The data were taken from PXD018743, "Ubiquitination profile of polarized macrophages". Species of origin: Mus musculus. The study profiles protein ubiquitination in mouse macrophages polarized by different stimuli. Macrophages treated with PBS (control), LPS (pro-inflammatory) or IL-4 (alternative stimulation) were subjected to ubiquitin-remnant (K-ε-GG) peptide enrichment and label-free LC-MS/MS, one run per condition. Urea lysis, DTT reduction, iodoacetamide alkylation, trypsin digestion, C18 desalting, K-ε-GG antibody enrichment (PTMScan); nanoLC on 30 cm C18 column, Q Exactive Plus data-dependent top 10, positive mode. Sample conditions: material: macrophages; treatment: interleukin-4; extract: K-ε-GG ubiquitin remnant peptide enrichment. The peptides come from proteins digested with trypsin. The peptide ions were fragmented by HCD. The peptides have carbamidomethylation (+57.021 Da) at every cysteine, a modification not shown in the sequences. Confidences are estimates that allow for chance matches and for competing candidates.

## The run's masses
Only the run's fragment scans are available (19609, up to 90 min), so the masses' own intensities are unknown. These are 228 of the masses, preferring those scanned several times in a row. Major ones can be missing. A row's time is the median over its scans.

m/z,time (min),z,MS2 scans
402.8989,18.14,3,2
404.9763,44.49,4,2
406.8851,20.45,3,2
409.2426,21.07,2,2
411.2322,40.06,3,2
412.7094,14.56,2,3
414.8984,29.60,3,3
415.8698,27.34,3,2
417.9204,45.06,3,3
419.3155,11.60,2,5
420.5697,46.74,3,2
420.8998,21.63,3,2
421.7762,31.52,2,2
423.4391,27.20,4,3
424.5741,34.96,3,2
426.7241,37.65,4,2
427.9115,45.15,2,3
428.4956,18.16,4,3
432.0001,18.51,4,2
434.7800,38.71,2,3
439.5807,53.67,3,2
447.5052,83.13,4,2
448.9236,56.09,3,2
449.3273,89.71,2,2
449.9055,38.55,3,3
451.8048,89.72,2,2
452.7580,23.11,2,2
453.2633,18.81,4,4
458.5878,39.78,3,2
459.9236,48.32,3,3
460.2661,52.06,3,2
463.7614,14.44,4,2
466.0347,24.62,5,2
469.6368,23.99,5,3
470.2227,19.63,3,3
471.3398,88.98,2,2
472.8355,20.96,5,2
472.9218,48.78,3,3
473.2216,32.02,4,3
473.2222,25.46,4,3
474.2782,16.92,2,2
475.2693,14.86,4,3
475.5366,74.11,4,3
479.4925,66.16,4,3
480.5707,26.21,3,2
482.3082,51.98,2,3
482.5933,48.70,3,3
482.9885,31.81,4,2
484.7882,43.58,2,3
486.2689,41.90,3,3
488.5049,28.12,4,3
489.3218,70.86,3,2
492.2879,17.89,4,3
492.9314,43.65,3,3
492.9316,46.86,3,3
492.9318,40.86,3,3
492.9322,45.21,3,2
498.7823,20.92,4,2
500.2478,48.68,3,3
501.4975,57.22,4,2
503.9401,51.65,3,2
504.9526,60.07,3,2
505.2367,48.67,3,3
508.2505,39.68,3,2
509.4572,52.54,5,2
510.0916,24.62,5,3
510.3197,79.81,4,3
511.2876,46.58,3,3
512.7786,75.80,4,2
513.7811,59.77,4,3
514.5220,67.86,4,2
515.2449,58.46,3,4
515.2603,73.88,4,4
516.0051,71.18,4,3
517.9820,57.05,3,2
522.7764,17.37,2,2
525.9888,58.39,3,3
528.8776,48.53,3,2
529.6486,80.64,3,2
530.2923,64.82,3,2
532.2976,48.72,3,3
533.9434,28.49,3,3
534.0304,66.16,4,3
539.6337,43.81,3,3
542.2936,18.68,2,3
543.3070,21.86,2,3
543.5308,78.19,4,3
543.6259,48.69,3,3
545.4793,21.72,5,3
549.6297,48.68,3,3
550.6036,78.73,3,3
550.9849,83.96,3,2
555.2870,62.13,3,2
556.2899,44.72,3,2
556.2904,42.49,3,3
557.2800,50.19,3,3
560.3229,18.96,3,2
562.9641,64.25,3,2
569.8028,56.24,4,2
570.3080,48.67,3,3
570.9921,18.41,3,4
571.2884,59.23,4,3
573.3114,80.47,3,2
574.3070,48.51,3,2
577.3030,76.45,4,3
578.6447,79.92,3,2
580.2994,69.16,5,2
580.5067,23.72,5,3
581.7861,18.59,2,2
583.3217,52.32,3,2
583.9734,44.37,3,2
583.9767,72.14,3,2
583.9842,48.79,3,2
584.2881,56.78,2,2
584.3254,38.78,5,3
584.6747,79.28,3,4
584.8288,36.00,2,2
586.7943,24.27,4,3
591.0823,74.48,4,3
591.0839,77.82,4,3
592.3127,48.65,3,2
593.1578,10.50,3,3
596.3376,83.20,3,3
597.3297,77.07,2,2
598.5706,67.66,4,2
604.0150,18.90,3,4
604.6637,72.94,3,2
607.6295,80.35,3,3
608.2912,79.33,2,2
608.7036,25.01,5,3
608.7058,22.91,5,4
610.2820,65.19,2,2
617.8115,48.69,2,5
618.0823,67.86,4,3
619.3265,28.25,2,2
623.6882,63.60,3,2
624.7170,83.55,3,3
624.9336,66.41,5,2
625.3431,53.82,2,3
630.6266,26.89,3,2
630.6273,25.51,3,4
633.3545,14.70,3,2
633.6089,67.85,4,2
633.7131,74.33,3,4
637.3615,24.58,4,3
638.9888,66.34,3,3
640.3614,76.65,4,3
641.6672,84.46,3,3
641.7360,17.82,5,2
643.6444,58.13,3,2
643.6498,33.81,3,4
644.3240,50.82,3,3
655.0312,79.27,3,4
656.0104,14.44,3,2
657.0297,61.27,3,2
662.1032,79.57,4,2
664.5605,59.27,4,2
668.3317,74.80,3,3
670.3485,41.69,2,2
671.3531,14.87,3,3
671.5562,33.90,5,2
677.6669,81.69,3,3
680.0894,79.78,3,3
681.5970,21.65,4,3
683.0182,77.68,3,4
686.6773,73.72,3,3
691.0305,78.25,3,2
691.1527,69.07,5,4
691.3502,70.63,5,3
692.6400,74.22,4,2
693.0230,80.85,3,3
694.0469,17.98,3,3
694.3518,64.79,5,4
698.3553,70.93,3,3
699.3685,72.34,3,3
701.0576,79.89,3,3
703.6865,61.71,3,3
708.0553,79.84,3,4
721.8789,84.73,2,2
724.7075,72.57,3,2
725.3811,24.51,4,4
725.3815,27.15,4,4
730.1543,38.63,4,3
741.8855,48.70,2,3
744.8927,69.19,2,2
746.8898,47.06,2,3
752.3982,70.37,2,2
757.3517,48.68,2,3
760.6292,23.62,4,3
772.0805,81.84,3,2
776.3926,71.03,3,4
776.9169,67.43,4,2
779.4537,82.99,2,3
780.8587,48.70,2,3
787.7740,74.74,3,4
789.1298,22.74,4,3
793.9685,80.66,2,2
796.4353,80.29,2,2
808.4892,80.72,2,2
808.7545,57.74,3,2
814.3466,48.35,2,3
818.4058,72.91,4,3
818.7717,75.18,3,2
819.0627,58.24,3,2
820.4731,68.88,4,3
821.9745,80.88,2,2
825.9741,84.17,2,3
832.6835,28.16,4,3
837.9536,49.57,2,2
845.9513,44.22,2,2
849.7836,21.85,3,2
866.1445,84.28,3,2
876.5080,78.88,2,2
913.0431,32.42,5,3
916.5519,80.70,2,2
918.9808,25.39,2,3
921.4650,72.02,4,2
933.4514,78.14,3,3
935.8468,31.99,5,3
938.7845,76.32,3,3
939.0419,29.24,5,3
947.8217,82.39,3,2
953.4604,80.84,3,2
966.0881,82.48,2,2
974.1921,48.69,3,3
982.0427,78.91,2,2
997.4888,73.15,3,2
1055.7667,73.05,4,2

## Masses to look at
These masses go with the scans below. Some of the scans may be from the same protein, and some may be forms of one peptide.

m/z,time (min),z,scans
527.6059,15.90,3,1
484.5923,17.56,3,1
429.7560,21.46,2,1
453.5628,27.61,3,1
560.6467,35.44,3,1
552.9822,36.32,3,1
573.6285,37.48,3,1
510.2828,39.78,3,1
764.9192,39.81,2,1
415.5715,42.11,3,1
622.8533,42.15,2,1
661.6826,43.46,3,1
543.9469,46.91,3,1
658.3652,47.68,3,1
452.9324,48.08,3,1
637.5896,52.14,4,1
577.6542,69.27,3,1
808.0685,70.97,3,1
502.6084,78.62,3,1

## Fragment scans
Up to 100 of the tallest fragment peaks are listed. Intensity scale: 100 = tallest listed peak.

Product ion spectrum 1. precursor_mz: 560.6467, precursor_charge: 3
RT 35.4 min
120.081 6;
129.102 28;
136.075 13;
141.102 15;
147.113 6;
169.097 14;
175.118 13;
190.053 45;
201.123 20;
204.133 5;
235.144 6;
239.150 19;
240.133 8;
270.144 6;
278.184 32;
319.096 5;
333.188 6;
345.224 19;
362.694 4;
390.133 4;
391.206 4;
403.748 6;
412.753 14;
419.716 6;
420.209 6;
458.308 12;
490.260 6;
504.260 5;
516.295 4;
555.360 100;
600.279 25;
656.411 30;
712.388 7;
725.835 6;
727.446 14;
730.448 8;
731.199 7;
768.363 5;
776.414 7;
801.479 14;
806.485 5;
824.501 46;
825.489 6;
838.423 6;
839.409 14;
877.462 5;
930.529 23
Peptide: QKPK[GG]MEPATPLAVR, 0.99
Fragment ions: 175.118 [y1]; 345.224 [y3]; 458.308 [y4]; 555.360 [y5]; 278.184 [y5++]; 656.411 [y6]; 727.446 [y7]; 824.501 [y8]; 412.753 [y8++]; 712.388 [y12++]; 806.485 [y8-H2O]; 403.748 [y8-H2O++]; 239.150 [b2-H2O]; 240.133 [b2-NH3]; 120.081 [b2-H2O++]; 169.097 [b3-NH3++]; 838.423 [b6-H2O]; 839.409 [b6-NH3]; 419.716 [b6-H2O++]; 420.209 [b6-NH3++]; 270.144 [int PAT]; 600.279 [int PK[GG]ME]

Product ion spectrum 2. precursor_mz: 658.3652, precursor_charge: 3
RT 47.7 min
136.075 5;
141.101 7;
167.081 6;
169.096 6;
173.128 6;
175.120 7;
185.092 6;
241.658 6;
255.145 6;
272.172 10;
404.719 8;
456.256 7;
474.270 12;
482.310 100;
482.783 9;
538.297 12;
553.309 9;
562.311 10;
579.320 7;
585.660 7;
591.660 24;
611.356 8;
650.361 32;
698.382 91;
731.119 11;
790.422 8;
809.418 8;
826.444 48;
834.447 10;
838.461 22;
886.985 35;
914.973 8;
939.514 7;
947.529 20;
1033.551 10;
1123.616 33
Peptide: LSPPAAK[GG]APSLQSEPLPR, 0.99
Fragment ions: 175.120 [y1]; 272.172 [y2]; 482.310 [y4]; 241.658 [y4++]; 611.356 [y5]; 698.382 [y6]; 826.444 [y7]; 939.514 [y8]; 1123.616 [y10]; 562.311 [y10++]; 838.461 [y15++]; 886.985 [y16++]; 591.660 [y16+++]; 947.529 [b9]; 474.270 [b9++]; 255.145 [y2-NH3]; 809.418 [y7-NH3]; 404.719 [y7-H2O++]; 553.309 [y10-H2O++]; 173.128 [a2]; 141.101 [int PA-CO]; 167.081 [int SP-H2O]; 169.096 [int PA]; 185.092 [int SP]; 456.256 [int AAK[GG]A]; 650.361 [int PPAAK[GG]A]

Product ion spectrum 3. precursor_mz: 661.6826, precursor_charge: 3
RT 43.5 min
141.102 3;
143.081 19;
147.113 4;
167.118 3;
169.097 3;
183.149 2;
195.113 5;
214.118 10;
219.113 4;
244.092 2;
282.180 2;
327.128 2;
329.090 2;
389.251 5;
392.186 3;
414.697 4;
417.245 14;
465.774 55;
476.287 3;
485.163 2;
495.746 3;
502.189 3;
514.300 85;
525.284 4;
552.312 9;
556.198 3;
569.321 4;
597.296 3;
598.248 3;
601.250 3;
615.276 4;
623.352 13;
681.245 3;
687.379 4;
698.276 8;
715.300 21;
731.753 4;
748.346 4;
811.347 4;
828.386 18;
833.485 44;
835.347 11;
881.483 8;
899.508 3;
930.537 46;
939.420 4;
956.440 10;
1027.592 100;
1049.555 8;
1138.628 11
Peptide: AAASGNENIQPPPLAYK[GG]K, 0.99
Fragment ions: 147.113 [y1]; 389.251 [y2]; 552.312 [y3]; 623.352 [y4]; 833.485 [y6]; 417.245 [y6++]; 930.537 [y7]; 465.774 [y7++]; 1027.592 [y8]; 514.300 [y8++]; 143.081 [b2]; 214.118 [b3]; 601.250 [b7]; 715.300 [b8]; 828.386 [b9]; 956.440 [b10]; 1138.628 [y9-NH3]; 698.276 [b8-NH3]; 811.347 [b9-NH3]; 939.420 [b10-NH3]; 167.118 [int PP-CO]; 195.113 [int PP]; 244.092 [int NE]; 282.180 [int PLA]; 476.287 [int PPPLA]; 687.379 [int PLAYK[GG]]

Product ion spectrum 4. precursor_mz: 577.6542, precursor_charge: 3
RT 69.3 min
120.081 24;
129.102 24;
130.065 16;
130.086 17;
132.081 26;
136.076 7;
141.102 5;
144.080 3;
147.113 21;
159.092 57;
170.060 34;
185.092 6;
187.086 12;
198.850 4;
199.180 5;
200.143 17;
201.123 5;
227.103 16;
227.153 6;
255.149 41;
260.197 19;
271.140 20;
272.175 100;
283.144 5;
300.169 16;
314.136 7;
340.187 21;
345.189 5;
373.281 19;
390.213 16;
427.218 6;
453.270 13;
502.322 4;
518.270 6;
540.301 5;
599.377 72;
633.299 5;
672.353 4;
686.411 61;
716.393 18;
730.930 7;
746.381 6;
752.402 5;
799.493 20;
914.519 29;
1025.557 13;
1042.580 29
Peptide: WIFK[GG]QDLSPELLK, 0.99
Fragment ions: 147.113 [y1]; 260.197 [y2]; 373.281 [y3]; 502.322 [y4]; 599.377 [y5]; 686.411 [y6]; 799.493 [y7]; 914.519 [y8]; 1042.580 [y9]; 716.393 [y11++]; 300.169 [b2]; 345.189 [b4++]; 129.102 [y1-H2O]; 130.086 [y1-NH3]; 1025.557 [y9-NH3]; 672.353 [b4-NH3]; 272.175 [a2]; 185.092 [int SP]; 201.123 [int LS]; 227.103 [int PE]; 314.136 [int SPE]; 340.187 [int PEL]; 390.213 [int FK[GG]]; 427.218 [int LSPE]; 453.270 [int PELL]; 518.270 [int FK[GG]Q]; 633.299 [int FK[GG]QD]; 120.081 [imm(F)]; 159.092 [imm(W)]

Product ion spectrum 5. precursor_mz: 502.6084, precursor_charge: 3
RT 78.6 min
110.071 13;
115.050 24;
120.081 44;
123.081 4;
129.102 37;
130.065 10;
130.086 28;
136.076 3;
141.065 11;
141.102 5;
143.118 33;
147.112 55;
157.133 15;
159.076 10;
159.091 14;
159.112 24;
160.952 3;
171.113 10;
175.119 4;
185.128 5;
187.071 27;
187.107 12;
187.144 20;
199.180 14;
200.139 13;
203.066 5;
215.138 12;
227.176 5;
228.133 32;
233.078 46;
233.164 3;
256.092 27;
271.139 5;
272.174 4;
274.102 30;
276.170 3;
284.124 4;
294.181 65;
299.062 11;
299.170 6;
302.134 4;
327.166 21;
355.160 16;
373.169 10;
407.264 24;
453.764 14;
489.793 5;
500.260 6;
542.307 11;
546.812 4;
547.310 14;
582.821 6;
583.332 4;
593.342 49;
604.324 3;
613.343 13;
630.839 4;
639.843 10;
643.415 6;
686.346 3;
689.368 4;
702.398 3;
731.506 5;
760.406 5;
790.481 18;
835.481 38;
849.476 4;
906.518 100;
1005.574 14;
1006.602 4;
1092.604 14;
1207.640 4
Peptide: GGIADSVAK[GG]WIFK, 0.99
Fragment ions: 147.112 [y1]; 294.181 [y2]; 407.264 [y3]; 593.342 [y4]; 835.481 [y5]; 906.518 [y6]; 453.764 [y6++]; 546.812 [y8++]; 1207.640 [y9]; 604.324 [y9++]; 639.843 [y10++]; 115.050 [b2]; 228.133 [b3]; 299.170 [b4]; 129.102 [y1-H2O]; 130.086 [y1-NH3]; 276.170 [y2-H2O]; 630.839 [y10-H2O++]; 200.139 [a3]; 143.118 [int GI-CO]; 157.133 [int IA-CO]; 159.076 [int AD-CO]; 159.112 [int SV-CO]; 171.113 [int GI]; 185.128 [int IA]; 187.071 [int AD]; 187.107 [int SV]; 203.066 [int DS]; 256.092 [int ADS-H2O]; 274.102 [int ADS]; 284.124 [int DSV-H2O]; 302.134 [int DSV]; 373.169 [int ADSV]; 500.260 [int AK[GG]W]; 542.307 [int K[GG]WI]; 613.343 [int AK[GG]WI]; 120.081 [imm(F)]; 159.091 [imm(W)]

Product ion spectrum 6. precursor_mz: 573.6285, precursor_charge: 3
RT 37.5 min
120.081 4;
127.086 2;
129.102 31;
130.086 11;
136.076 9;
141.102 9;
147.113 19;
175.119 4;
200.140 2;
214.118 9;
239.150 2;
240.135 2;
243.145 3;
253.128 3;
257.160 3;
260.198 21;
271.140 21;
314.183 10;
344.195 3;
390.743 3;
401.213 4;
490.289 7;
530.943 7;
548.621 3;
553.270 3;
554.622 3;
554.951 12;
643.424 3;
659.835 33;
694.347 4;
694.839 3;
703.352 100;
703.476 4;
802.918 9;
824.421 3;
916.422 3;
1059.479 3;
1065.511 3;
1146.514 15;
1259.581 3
Peptide: AK[GG]SPRPDSFETEIK, 0.99
Fragment ions: 147.113 [y1]; 260.198 [y2]; 490.289 [y4]; 1065.511 [y9]; 659.835 [y11++]; 703.352 [y12++]; 824.421 [y13++]; 314.183 [b2]; 401.213 [b3]; 129.102 [y1-H2O]; 130.086 [y1-NH3]; 694.347 [y12-H2O++]; 694.839 [y12-NH3++]; 553.270 [int PRPDS]; 120.081 [imm(F)]

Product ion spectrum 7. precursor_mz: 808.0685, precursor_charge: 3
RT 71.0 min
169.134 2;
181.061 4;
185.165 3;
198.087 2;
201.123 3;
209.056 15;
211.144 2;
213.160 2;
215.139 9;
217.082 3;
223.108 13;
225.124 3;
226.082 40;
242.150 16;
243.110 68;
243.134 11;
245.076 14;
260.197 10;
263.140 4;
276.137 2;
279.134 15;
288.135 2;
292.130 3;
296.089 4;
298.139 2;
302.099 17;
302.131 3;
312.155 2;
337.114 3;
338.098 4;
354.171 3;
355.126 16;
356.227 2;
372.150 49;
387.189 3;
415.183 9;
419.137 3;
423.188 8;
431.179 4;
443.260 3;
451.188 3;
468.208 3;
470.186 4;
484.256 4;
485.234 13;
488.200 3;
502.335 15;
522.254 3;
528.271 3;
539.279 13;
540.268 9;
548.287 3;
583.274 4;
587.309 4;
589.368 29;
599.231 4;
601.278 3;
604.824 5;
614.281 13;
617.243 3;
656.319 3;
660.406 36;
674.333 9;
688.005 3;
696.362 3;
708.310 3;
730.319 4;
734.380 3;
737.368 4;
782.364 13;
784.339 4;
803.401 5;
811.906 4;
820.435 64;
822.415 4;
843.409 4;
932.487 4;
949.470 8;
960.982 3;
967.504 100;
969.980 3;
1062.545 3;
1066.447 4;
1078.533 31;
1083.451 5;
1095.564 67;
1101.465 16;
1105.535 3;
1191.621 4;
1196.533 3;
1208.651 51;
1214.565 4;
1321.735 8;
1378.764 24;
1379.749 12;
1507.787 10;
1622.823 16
Peptide: NQELESVDEGLLQFCASK[GG]LK, 0.99
Fragment ions: 260.197 [y2]; 502.335 [y3]; 589.368 [y4]; 660.406 [y5]; 820.435 [y6]; 967.504 [y7]; 484.256 [y7++]; 1095.564 [y8]; 548.287 [y8++]; 1208.651 [y9]; 604.824 [y9++]; 1321.735 [y10]; 1378.764 [y11]; 1507.787 [y12]; 1622.823 [y13]; 811.906 [y13++]; 243.110 [b2]; 372.150 [b3]; 485.234 [b4]; 614.281 [b5]; 1101.465 [b10]; 1214.565 [b11]; 803.401 [y6-NH3]; 1078.533 [y8-NH3]; 539.279 [y8-H2O++]; 1191.621 [y9-NH3]; 960.982 [y16-NH3++]; 226.082 [b2-NH3]; 355.126 [b3-NH3]; 468.208 [b4-NH3]; 782.364 [b7-H2O]; 1083.451 [b10-H2O]; 1196.533 [b11-H2O]; 215.139 [int EL-CO]; 217.082 [int ES]; 225.124 [int EL-H2O]; 242.150 [int LQ]; 243.134 [int EL]; 245.076 [int DE]; 276.137 [int QF]; 302.099 [int DEG]; 356.227 [int K[GG]L]; 415.183 [int DEGL]; 431.179 [int ESVD]; 443.260 [int SK[GG]L]

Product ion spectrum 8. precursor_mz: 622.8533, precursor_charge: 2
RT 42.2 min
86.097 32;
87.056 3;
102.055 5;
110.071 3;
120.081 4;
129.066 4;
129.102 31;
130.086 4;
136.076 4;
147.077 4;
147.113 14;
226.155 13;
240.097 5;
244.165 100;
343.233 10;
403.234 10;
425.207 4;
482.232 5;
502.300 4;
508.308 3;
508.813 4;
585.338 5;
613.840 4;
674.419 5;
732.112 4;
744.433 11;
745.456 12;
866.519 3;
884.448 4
Peptide: EQK[GG]AAFLVPK, 0.99
Fragment ions: 147.113 [y1]; 244.165 [y2]; 343.233 [y3]; 674.419 [y6]; 745.456 [y7]; 129.102 [y1-H2O]; 130.086 [y1-NH3]; 226.155 [y2-H2O]; 240.097 [b2-H2O]; 482.232 [b3-H2O]; 102.055 [a1]; 613.840 [p-H2O++]; 403.234 [int AAFL]; 86.097 [imm(L/I)]; 120.081 [imm(F)]

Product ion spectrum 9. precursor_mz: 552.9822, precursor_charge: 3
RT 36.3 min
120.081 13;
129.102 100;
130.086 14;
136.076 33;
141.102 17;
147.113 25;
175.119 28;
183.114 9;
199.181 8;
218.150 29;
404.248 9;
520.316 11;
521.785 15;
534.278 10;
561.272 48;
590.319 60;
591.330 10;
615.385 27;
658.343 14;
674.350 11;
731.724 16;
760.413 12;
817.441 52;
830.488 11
Peptide: KLLEGGK[GG]GGIADSVAK, 0.80; K[GG]LLEGGKGGIADSVAK, 0.10
Fragment ions, taking the likeliest candidate: 147.113 [y1]; 218.150 [y2]; 404.248 [y4]; 590.319 [y6]; 760.413 [y8]; 817.441 [y9]; 129.102 [y1-H2O]; 130.086 [y1-NH3]; 521.785 [y10-NH3++]

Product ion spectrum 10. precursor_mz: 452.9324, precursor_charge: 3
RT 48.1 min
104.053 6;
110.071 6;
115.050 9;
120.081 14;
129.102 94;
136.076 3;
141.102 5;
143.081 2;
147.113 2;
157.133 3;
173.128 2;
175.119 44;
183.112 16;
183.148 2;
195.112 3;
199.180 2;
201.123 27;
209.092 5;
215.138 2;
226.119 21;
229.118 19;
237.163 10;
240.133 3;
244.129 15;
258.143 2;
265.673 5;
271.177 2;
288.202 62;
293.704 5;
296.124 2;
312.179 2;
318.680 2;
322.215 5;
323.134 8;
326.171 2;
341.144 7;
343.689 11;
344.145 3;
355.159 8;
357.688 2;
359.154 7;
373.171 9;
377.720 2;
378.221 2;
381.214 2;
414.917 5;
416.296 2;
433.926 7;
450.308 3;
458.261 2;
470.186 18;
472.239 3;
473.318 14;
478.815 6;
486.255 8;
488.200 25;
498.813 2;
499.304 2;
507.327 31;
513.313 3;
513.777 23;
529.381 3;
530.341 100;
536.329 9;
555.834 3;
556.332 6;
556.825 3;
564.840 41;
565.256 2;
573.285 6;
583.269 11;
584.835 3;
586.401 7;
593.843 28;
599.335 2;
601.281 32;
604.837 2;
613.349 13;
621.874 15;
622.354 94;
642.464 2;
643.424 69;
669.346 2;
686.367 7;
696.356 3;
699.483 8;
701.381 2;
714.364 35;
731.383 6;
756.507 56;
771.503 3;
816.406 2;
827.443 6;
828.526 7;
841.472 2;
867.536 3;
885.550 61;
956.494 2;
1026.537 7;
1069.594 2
Peptide: LDDKELLK[GG]LR, 0.99
Fragment ions: 175.119 [y1]; 288.202 [y2]; 530.341 [y3]; 265.673 [y3++]; 643.424 [y4]; 322.215 [y4++]; 756.507 [y5]; 885.550 [y6]; 507.327 [y7++]; 564.840 [y8++]; 622.354 [y9++]; 229.118 [b2]; 344.145 [b3]; 472.239 [b4]; 601.281 [b5]; 714.364 [b6]; 357.688 [b6++]; 827.443 [b7]; 1069.594 [b8]; 271.177 [y2-NH3]; 513.313 [y3-NH3]; 867.536 [y6-H2O]; 498.813 [y7-NH3++]; 555.834 [y8-H2O++]; 556.332 [y8-NH3++]; 613.349 [y9-H2O++]; 583.269 [b5-H2O]; 696.356 [b6-H2O]; 201.123 [a2]; 573.285 [a5]; 686.367 [a6]; 240.133 [int KE-H2O]; 244.129 [int DK]; 258.143 [int KE]; 355.159 [int DKE-H2O]; 359.154 [int DDK]; 373.171 [int DKE]; 486.255 [int DKEL]; 488.200 [int DDKE]

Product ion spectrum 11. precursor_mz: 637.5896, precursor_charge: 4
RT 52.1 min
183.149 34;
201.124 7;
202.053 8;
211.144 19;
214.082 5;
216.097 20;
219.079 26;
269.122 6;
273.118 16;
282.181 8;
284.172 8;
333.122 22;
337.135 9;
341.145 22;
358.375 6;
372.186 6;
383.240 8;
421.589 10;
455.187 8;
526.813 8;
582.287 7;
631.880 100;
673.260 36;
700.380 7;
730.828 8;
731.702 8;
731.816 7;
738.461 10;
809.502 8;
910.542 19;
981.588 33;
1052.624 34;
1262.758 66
Peptide: AM[Oxidation]NPQDLQNTGVPIAATAK[GG]LVHK, 0.99
Fragment ions: 284.172 [y2]; 383.240 [y3]; 738.461 [y5]; 809.502 [y6]; 910.542 [y7]; 981.588 [y8]; 1052.624 [y9]; 526.813 [y9++]; 1262.758 [y11]; 631.880 [y11++]; 421.589 [y11+++]; 219.079 [b2]; 333.122 [b3]; 673.260 [b6]; 269.122 [b3-CH4SO]; 183.149 [int PI-CO]; 211.144 [int PI]; 216.097 [int NT]; 273.118 [int NTG]; 282.181 [int PIA]; 341.145 [int PQD]; 372.186 [int NTGV]; 455.187 [int NPQD]; 582.287 [int PQDLQ]

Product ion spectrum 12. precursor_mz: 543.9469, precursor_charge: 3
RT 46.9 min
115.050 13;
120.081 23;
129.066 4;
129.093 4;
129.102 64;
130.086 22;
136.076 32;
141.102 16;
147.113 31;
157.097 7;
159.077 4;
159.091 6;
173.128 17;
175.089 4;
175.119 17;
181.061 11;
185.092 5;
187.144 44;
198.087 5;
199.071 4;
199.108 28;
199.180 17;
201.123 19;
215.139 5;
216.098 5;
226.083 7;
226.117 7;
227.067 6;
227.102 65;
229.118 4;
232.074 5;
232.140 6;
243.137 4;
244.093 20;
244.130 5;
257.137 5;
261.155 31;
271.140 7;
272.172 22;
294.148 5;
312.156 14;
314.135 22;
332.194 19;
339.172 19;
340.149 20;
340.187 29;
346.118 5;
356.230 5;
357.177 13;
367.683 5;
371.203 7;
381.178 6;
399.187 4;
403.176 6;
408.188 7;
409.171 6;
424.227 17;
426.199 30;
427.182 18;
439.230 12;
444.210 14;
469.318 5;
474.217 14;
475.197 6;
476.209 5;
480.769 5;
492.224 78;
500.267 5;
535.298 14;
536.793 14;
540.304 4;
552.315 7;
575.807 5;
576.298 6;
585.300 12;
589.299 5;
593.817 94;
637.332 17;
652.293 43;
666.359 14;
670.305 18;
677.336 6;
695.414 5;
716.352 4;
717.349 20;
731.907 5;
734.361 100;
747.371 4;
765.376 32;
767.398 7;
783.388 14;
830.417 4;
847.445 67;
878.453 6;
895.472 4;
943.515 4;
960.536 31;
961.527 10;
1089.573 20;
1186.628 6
Peptide: QDLSPELLK[GG]CANK, 0.99
Fragment ions: 147.113 [y1]; 261.155 [y2]; 332.194 [y3]; 492.224 [y4]; 734.361 [y5]; 367.683 [y5++]; 847.445 [y6]; 424.227 [y6++]; 960.536 [y7]; 480.769 [y7++]; 1089.573 [y8]; 1186.628 [y9]; 593.817 [y9++]; 637.332 [y10++]; 244.093 [b2]; 357.177 [b3]; 444.210 [b4]; 670.305 [b6]; 783.388 [b7]; 129.102 [y1-H2O]; 130.086 [y1-NH3]; 244.130 [y2-NH3]; 474.217 [y4-H2O]; 475.197 [y4-NH3]; 830.417 [y6-NH3]; 585.300 [y9-NH3++]; 226.083 [b2-H2O]; 227.067 [b2-NH3]; 340.149 [b3-NH3]; 426.199 [b4-H2O]; 427.182 [b4-NH3]; 652.293 [b6-H2O]; 765.376 [b7-H2O]; 216.098 [a2]; 157.097 [int SP-CO]; 173.128 [int LS-CO]; 185.092 [int SP]; 199.108 [int PE-CO]; 201.123 [int LS]; 227.102 [int PE]; 229.118 [int DL]; 232.074 [int CA]; 314.135 [int SPE]; 340.187 [int PEL]; 346.118 [int CAN]; 356.230 [int LK[GG]]; 403.176 [int K[GG]C]; 695.414 [int PELLK[GG]]

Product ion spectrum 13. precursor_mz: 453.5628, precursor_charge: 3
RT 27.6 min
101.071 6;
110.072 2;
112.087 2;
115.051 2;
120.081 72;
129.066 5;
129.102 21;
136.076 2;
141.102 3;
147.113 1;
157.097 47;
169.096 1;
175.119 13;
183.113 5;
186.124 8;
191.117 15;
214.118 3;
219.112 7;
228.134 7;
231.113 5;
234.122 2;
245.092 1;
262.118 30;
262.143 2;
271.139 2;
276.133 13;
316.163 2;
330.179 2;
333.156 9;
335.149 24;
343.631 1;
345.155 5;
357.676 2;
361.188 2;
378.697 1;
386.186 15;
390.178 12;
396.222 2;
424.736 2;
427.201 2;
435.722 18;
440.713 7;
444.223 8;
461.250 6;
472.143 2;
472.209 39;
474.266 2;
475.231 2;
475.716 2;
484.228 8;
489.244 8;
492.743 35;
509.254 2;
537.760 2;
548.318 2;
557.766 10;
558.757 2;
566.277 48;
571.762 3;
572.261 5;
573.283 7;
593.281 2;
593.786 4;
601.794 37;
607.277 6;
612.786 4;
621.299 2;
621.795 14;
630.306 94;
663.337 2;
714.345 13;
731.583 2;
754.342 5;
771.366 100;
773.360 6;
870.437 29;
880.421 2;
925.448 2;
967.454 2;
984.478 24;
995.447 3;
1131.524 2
Peptide: VGAFNVGK[GG]HCR, 0.99
Fragment ions: 175.119 [y1]; 335.149 [y2]; 472.209 [y3]; 714.345 [y4]; 357.676 [y4++]; 771.366 [y5]; 386.186 [y5++]; 870.437 [y6]; 435.722 [y6++]; 984.478 [y7]; 492.743 [y7++]; 566.277 [y8++]; 601.794 [y9++]; 630.306 [y10++]; 157.097 [b2]; 228.134 [b3]; 489.244 [b5]; 754.342 [y5-NH3]; 967.454 [y7-NH3]; 484.228 [y7-NH3++]; 557.766 [y8-NH3++]; 593.281 [y9-NH3++]; 621.795 [y10-NH3++]; 129.102 [a2]; 461.250 [a5]; 101.071 [int GA-CO]; 129.066 [int GA]; 186.124 [int NV-CO]; 191.117 [int AF-CO]; 214.118 [int NV]; 219.112 [int AF]; 234.122 [int FN-CO]; 262.118 [int FN]; 271.139 [int NVG]; 276.133 [int GAF]; 333.156 [int AFN]; 361.188 [int FNV]; 390.178 [int GAFN]; 110.072 [imm(H)]; 112.087 [imm(R-NH3)]; 120.081 [imm(F)]

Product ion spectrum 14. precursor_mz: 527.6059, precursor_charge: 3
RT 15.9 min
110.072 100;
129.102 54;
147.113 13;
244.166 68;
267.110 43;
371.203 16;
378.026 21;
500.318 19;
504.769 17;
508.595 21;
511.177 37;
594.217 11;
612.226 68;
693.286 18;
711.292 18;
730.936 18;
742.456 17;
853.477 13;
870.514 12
Peptide: HEEDTVQK[GG]QKPK, 0.85; HEEDTVQKQK[GG]PK, 0.15
Fragment ions, taking the likeliest candidate: 147.113 [y1]; 244.166 [y2]; 500.318 [y4]; 742.456 [y5]; 870.514 [y6]; 267.110 [b2]; 511.177 [b4]; 612.226 [b5]; 711.292 [b6]; 129.102 [y1-H2O]; 594.217 [b5-H2O]; 693.286 [b6-H2O]; 371.203 [int QK[GG]]; 110.072 [imm(H)]

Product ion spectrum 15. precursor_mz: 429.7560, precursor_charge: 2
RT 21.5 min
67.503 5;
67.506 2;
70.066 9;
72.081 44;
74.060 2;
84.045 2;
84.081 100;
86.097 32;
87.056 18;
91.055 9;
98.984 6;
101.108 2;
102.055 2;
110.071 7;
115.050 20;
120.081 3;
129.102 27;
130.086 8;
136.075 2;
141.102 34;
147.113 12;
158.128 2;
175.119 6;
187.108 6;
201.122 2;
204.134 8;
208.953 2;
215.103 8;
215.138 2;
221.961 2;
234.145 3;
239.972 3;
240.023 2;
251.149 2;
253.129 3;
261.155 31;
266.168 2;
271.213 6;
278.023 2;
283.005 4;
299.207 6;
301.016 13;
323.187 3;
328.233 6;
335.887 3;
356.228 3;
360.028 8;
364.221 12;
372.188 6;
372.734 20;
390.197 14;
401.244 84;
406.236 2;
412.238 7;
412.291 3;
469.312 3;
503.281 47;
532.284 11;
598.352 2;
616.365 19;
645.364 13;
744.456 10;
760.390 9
Peptide: K[GG]LLEGGK, 0.99
Fragment ions: 147.113 [y1]; 204.134 [y2]; 261.155 [y3]; 390.197 [y4]; 503.281 [y5]; 616.365 [y6]; 356.228 [b2]; 469.312 [b3]; 598.352 [b4]; 129.102 [y1-H2O]; 130.086 [y1-NH3]; 187.108 [y2-NH3]; 372.188 [y4-H2O]; 328.233 [a2]; 84.045 [imm(E-H2O)]; 84.081 [imm(K-NH3)]; 86.097 [imm(L/I)]; 101.108 [imm(K)]; 102.055 [imm(E)]

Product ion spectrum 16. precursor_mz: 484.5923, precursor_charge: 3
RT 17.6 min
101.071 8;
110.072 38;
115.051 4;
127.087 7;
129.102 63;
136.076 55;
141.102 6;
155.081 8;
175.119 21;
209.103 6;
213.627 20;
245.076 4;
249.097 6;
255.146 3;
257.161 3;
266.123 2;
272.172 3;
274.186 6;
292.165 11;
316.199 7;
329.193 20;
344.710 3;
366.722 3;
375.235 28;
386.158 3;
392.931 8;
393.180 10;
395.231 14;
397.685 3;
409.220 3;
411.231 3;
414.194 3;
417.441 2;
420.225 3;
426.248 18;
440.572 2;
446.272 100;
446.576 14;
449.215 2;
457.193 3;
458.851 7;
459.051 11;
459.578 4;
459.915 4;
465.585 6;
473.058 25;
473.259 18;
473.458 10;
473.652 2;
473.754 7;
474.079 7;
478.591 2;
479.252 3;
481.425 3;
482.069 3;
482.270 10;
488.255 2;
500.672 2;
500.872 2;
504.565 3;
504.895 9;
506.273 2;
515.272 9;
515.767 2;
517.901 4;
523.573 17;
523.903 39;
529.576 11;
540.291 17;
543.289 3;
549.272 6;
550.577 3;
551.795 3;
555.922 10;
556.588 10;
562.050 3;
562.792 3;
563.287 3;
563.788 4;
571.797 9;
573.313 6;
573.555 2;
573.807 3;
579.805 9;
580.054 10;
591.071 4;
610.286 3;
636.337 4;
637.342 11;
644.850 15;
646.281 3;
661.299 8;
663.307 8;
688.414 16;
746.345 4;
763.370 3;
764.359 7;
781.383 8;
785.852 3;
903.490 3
Peptide: YKQENTK[GG]ATVR, 0.99
Fragment ions: 175.119 [y1]; 274.186 [y2]; 375.235 [y3]; 446.272 [y4]; 688.414 [y5]; 344.710 [y5++]; 395.231 [y6++]; 903.490 [y7]; 644.850 [y10++]; 292.165 [b2]; 420.225 [b3]; 549.272 [b4]; 663.307 [b5]; 764.359 [b6]; 257.161 [y2-NH3]; 571.797 [y9-H2O++]; 636.337 [y10-NH3++]; 646.281 [b5-NH3]; 746.345 [b6-H2O]; 478.591 [p-H2O+++]; 101.071 [imm(Q)]; 136.076 [imm(Y)]

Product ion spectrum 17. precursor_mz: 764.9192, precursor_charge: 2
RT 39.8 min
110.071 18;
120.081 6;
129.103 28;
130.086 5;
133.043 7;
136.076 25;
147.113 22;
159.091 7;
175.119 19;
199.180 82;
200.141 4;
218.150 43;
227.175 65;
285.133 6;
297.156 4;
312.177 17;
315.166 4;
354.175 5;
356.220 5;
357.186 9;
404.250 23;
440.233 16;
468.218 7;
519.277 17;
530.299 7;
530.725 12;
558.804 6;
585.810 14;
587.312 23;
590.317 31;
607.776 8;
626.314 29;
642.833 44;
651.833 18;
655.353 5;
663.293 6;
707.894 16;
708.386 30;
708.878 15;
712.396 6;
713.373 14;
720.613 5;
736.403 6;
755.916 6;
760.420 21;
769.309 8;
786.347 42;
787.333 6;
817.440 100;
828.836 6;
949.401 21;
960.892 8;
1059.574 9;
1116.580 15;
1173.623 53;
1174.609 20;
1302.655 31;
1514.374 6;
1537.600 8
Peptide: LLEGGK[GG]GGIADSVAK, 0.99
Fragment ions: 147.113 [y1]; 218.150 [y2]; 404.250 [y4]; 519.277 [y5]; 590.317 [y6]; 760.420 [y8]; 817.440 [y9]; 1059.574 [y10]; 530.299 [y10++]; 1116.580 [y11]; 558.804 [y11++]; 1173.623 [y12]; 587.312 [y12++]; 1302.655 [y13]; 651.833 [y13++]; 708.386 [y14++]; 227.175 [b2]; 356.220 [b3]; 712.396 [b6]; 129.103 [y1-H2O]; 130.086 [y1-NH3]; 200.141 [y2-H2O]; 642.833 [y13-H2O++]; 199.180 [a2]; 755.916 [p-H2O++]; 357.186 [int GGK[GG]]

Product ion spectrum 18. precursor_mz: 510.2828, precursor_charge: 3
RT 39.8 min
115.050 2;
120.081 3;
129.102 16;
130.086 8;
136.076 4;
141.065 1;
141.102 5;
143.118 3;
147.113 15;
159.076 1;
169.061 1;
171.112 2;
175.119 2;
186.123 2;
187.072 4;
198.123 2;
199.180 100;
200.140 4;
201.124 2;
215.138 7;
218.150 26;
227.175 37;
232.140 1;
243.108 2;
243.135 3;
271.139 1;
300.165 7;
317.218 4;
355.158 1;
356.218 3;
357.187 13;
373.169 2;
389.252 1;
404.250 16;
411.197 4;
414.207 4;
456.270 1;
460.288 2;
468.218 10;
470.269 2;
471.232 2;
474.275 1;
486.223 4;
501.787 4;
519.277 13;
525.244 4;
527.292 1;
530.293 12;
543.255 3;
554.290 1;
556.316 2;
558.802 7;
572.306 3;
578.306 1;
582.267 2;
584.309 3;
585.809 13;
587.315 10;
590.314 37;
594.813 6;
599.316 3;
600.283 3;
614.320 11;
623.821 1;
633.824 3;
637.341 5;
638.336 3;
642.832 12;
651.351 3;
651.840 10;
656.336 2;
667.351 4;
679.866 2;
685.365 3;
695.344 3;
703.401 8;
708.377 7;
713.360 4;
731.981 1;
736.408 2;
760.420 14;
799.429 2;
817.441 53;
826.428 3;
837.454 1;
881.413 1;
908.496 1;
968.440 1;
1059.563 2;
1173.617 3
The same neutral mass as scan 17, in a different charge state and at about the same time. The peaks in common include that scan's y8, y9, y10++, y11++, y12, y12++, y13++ and y14++.
Peptide: LLEGGK[GG]GGIADSVAK, 0.99
Fragment ions: 147.113 [y1]; 218.150 [y2]; 317.218 [y3]; 404.250 [y4]; 519.277 [y5]; 590.314 [y6]; 703.401 [y7]; 760.420 [y8]; 817.441 [y9]; 530.293 [y10++]; 558.802 [y11++]; 1173.617 [y12]; 587.315 [y12++]; 651.840 [y13++]; 708.377 [y14++]; 227.175 [b2]; 356.218 [b3]; 129.102 [y1-H2O]; 130.086 [y1-NH3]; 200.140 [y2-H2O]; 201.124 [y2-NH3]; 572.306 [y6-H2O]; 799.429 [y9-H2O]; 578.306 [y12-H2O++]; 642.832 [y13-H2O++]; 554.290 [b11-H2O++]; 199.180 [a2]; 115.050 [int GG]; 143.118 [int GI-CO]; 159.076 [int EG-CO]; 169.061 [int EG-H2O]; 171.112 [int GI]; 187.072 [int EG]; 215.138 [int LE-CO]; 243.135 [int LE]; 300.165 [int GK[GG]]; 357.187 [int GGK[GG]]; 373.169 [int ADSV]; 414.207 [int GGK[GG]G]; 470.269 [int K[GG]GGI]

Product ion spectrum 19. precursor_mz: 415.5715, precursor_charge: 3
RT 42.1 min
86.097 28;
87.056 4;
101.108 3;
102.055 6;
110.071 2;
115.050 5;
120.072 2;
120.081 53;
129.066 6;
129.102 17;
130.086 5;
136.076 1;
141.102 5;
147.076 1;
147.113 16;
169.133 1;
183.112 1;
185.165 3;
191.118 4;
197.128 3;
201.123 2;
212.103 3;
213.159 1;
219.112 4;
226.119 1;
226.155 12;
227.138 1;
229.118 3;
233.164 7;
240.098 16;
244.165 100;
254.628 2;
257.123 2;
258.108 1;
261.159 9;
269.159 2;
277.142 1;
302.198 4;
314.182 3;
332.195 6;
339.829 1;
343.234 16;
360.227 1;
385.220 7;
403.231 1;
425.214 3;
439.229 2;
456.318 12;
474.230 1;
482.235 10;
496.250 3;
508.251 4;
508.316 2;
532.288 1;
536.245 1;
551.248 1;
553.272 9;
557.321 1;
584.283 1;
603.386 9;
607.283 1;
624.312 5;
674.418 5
Same neutral mass as scan 8, in a different charge state and at about the same time. Shared peaks include that scan's y1, y2, y3 and y6.
Peptide: EQK[GG]AAFLVPK, 0.99
Fragment ions: 147.113 [y1]; 244.165 [y2]; 343.234 [y3]; 456.318 [y4]; 603.386 [y5]; 302.198 [y5++]; 674.418 [y6]; 258.108 [b2]; 129.102 [y1-H2O]; 130.086 [y1-NH3]; 226.155 [y2-H2O]; 227.138 [y2-NH3]; 240.098 [b2-H2O]; 482.235 [b3-H2O]; 553.272 [b4-H2O]; 277.142 [b4-H2O++]; 624.312 [b5-H2O]; 102.055 [a1]; 169.133 [int VP-CO]; 185.165 [int LV-CO]; 191.118 [int AF-CO]; 197.128 [int VP]; 213.159 [int LV]; 219.112 [int AF]; 233.164 [int FL-CO]; 261.159 [int FL]; 314.182 [int K[GG]A]; 332.195 [int AFL]; 360.227 [int FLV]; 385.220 [int K[GG]AA]; 403.231 [int AAFL]; 532.288 [int K[GG]AAF]; 86.097 [imm(L/I)]; 101.108 [imm(K)]; 120.081 [imm(F)]

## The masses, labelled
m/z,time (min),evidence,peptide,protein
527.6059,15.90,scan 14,HEEDTVQK[GG]QKPK (site uncertain),Rab3gap2
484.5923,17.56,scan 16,YKQENTK[GG]ATVR,Rab3gap2
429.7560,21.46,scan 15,K[GG]LLEGGK,Rab3gap2
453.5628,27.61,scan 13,VGAFNVGK[GG]HCR,Rab3gap2
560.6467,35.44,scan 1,QKPK[GG]MEPATPLAVR,Rab3gap2
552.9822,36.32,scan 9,KLLEGGK[GG]GGIADSVAK (site uncertain),Rab3gap2
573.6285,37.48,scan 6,AK[GG]SPRPDSFETEIK,Rab3gap2
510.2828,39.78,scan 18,LLEGGK[GG]GGIADSVAK,Rab3gap2
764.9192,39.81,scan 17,LLEGGK[GG]GGIADSVAK,Rab3gap2
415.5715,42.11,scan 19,EQK[GG]AAFLVPK,a variant or close relative of Rab3gap2
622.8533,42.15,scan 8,EQK[GG]AAFLVPK,a variant or close relative of Rab3gap2
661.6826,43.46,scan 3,AAASGNENIQPPPLAYK[GG]K,Rab3gap2
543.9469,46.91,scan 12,QDLSPELLK[GG]CANK,Rab3gap2
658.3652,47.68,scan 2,LSPPAAK[GG]APSLQSEPLPR,Rab3gap2
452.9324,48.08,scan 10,LDDKELLK[GG]LR,Rab3gap2
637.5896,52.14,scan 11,AM[Oxidation]NPQDLQNTGVPIAATAK[GG]LVHK,Rab3gap2
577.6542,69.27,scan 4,WIFK[GG]QDLSPELLK,Rab3gap2
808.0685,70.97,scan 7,NQELESVDEGLLQFCASK[GG]LK,Rab3gap2
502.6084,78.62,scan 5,GGIADSVAK[GG]WIFK,Rab3gap2

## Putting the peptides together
- Scans 1, 2, 3, 4, 5, 6, 7, 8, 9, 10, 11, 12, 13, 14, 15, 16, 17, 18 and 19: 17 peptides of Rab3 GTPase-activating protein non-catalytic subunit (Rab3gap2, Q8BMG7) or of its close relatives.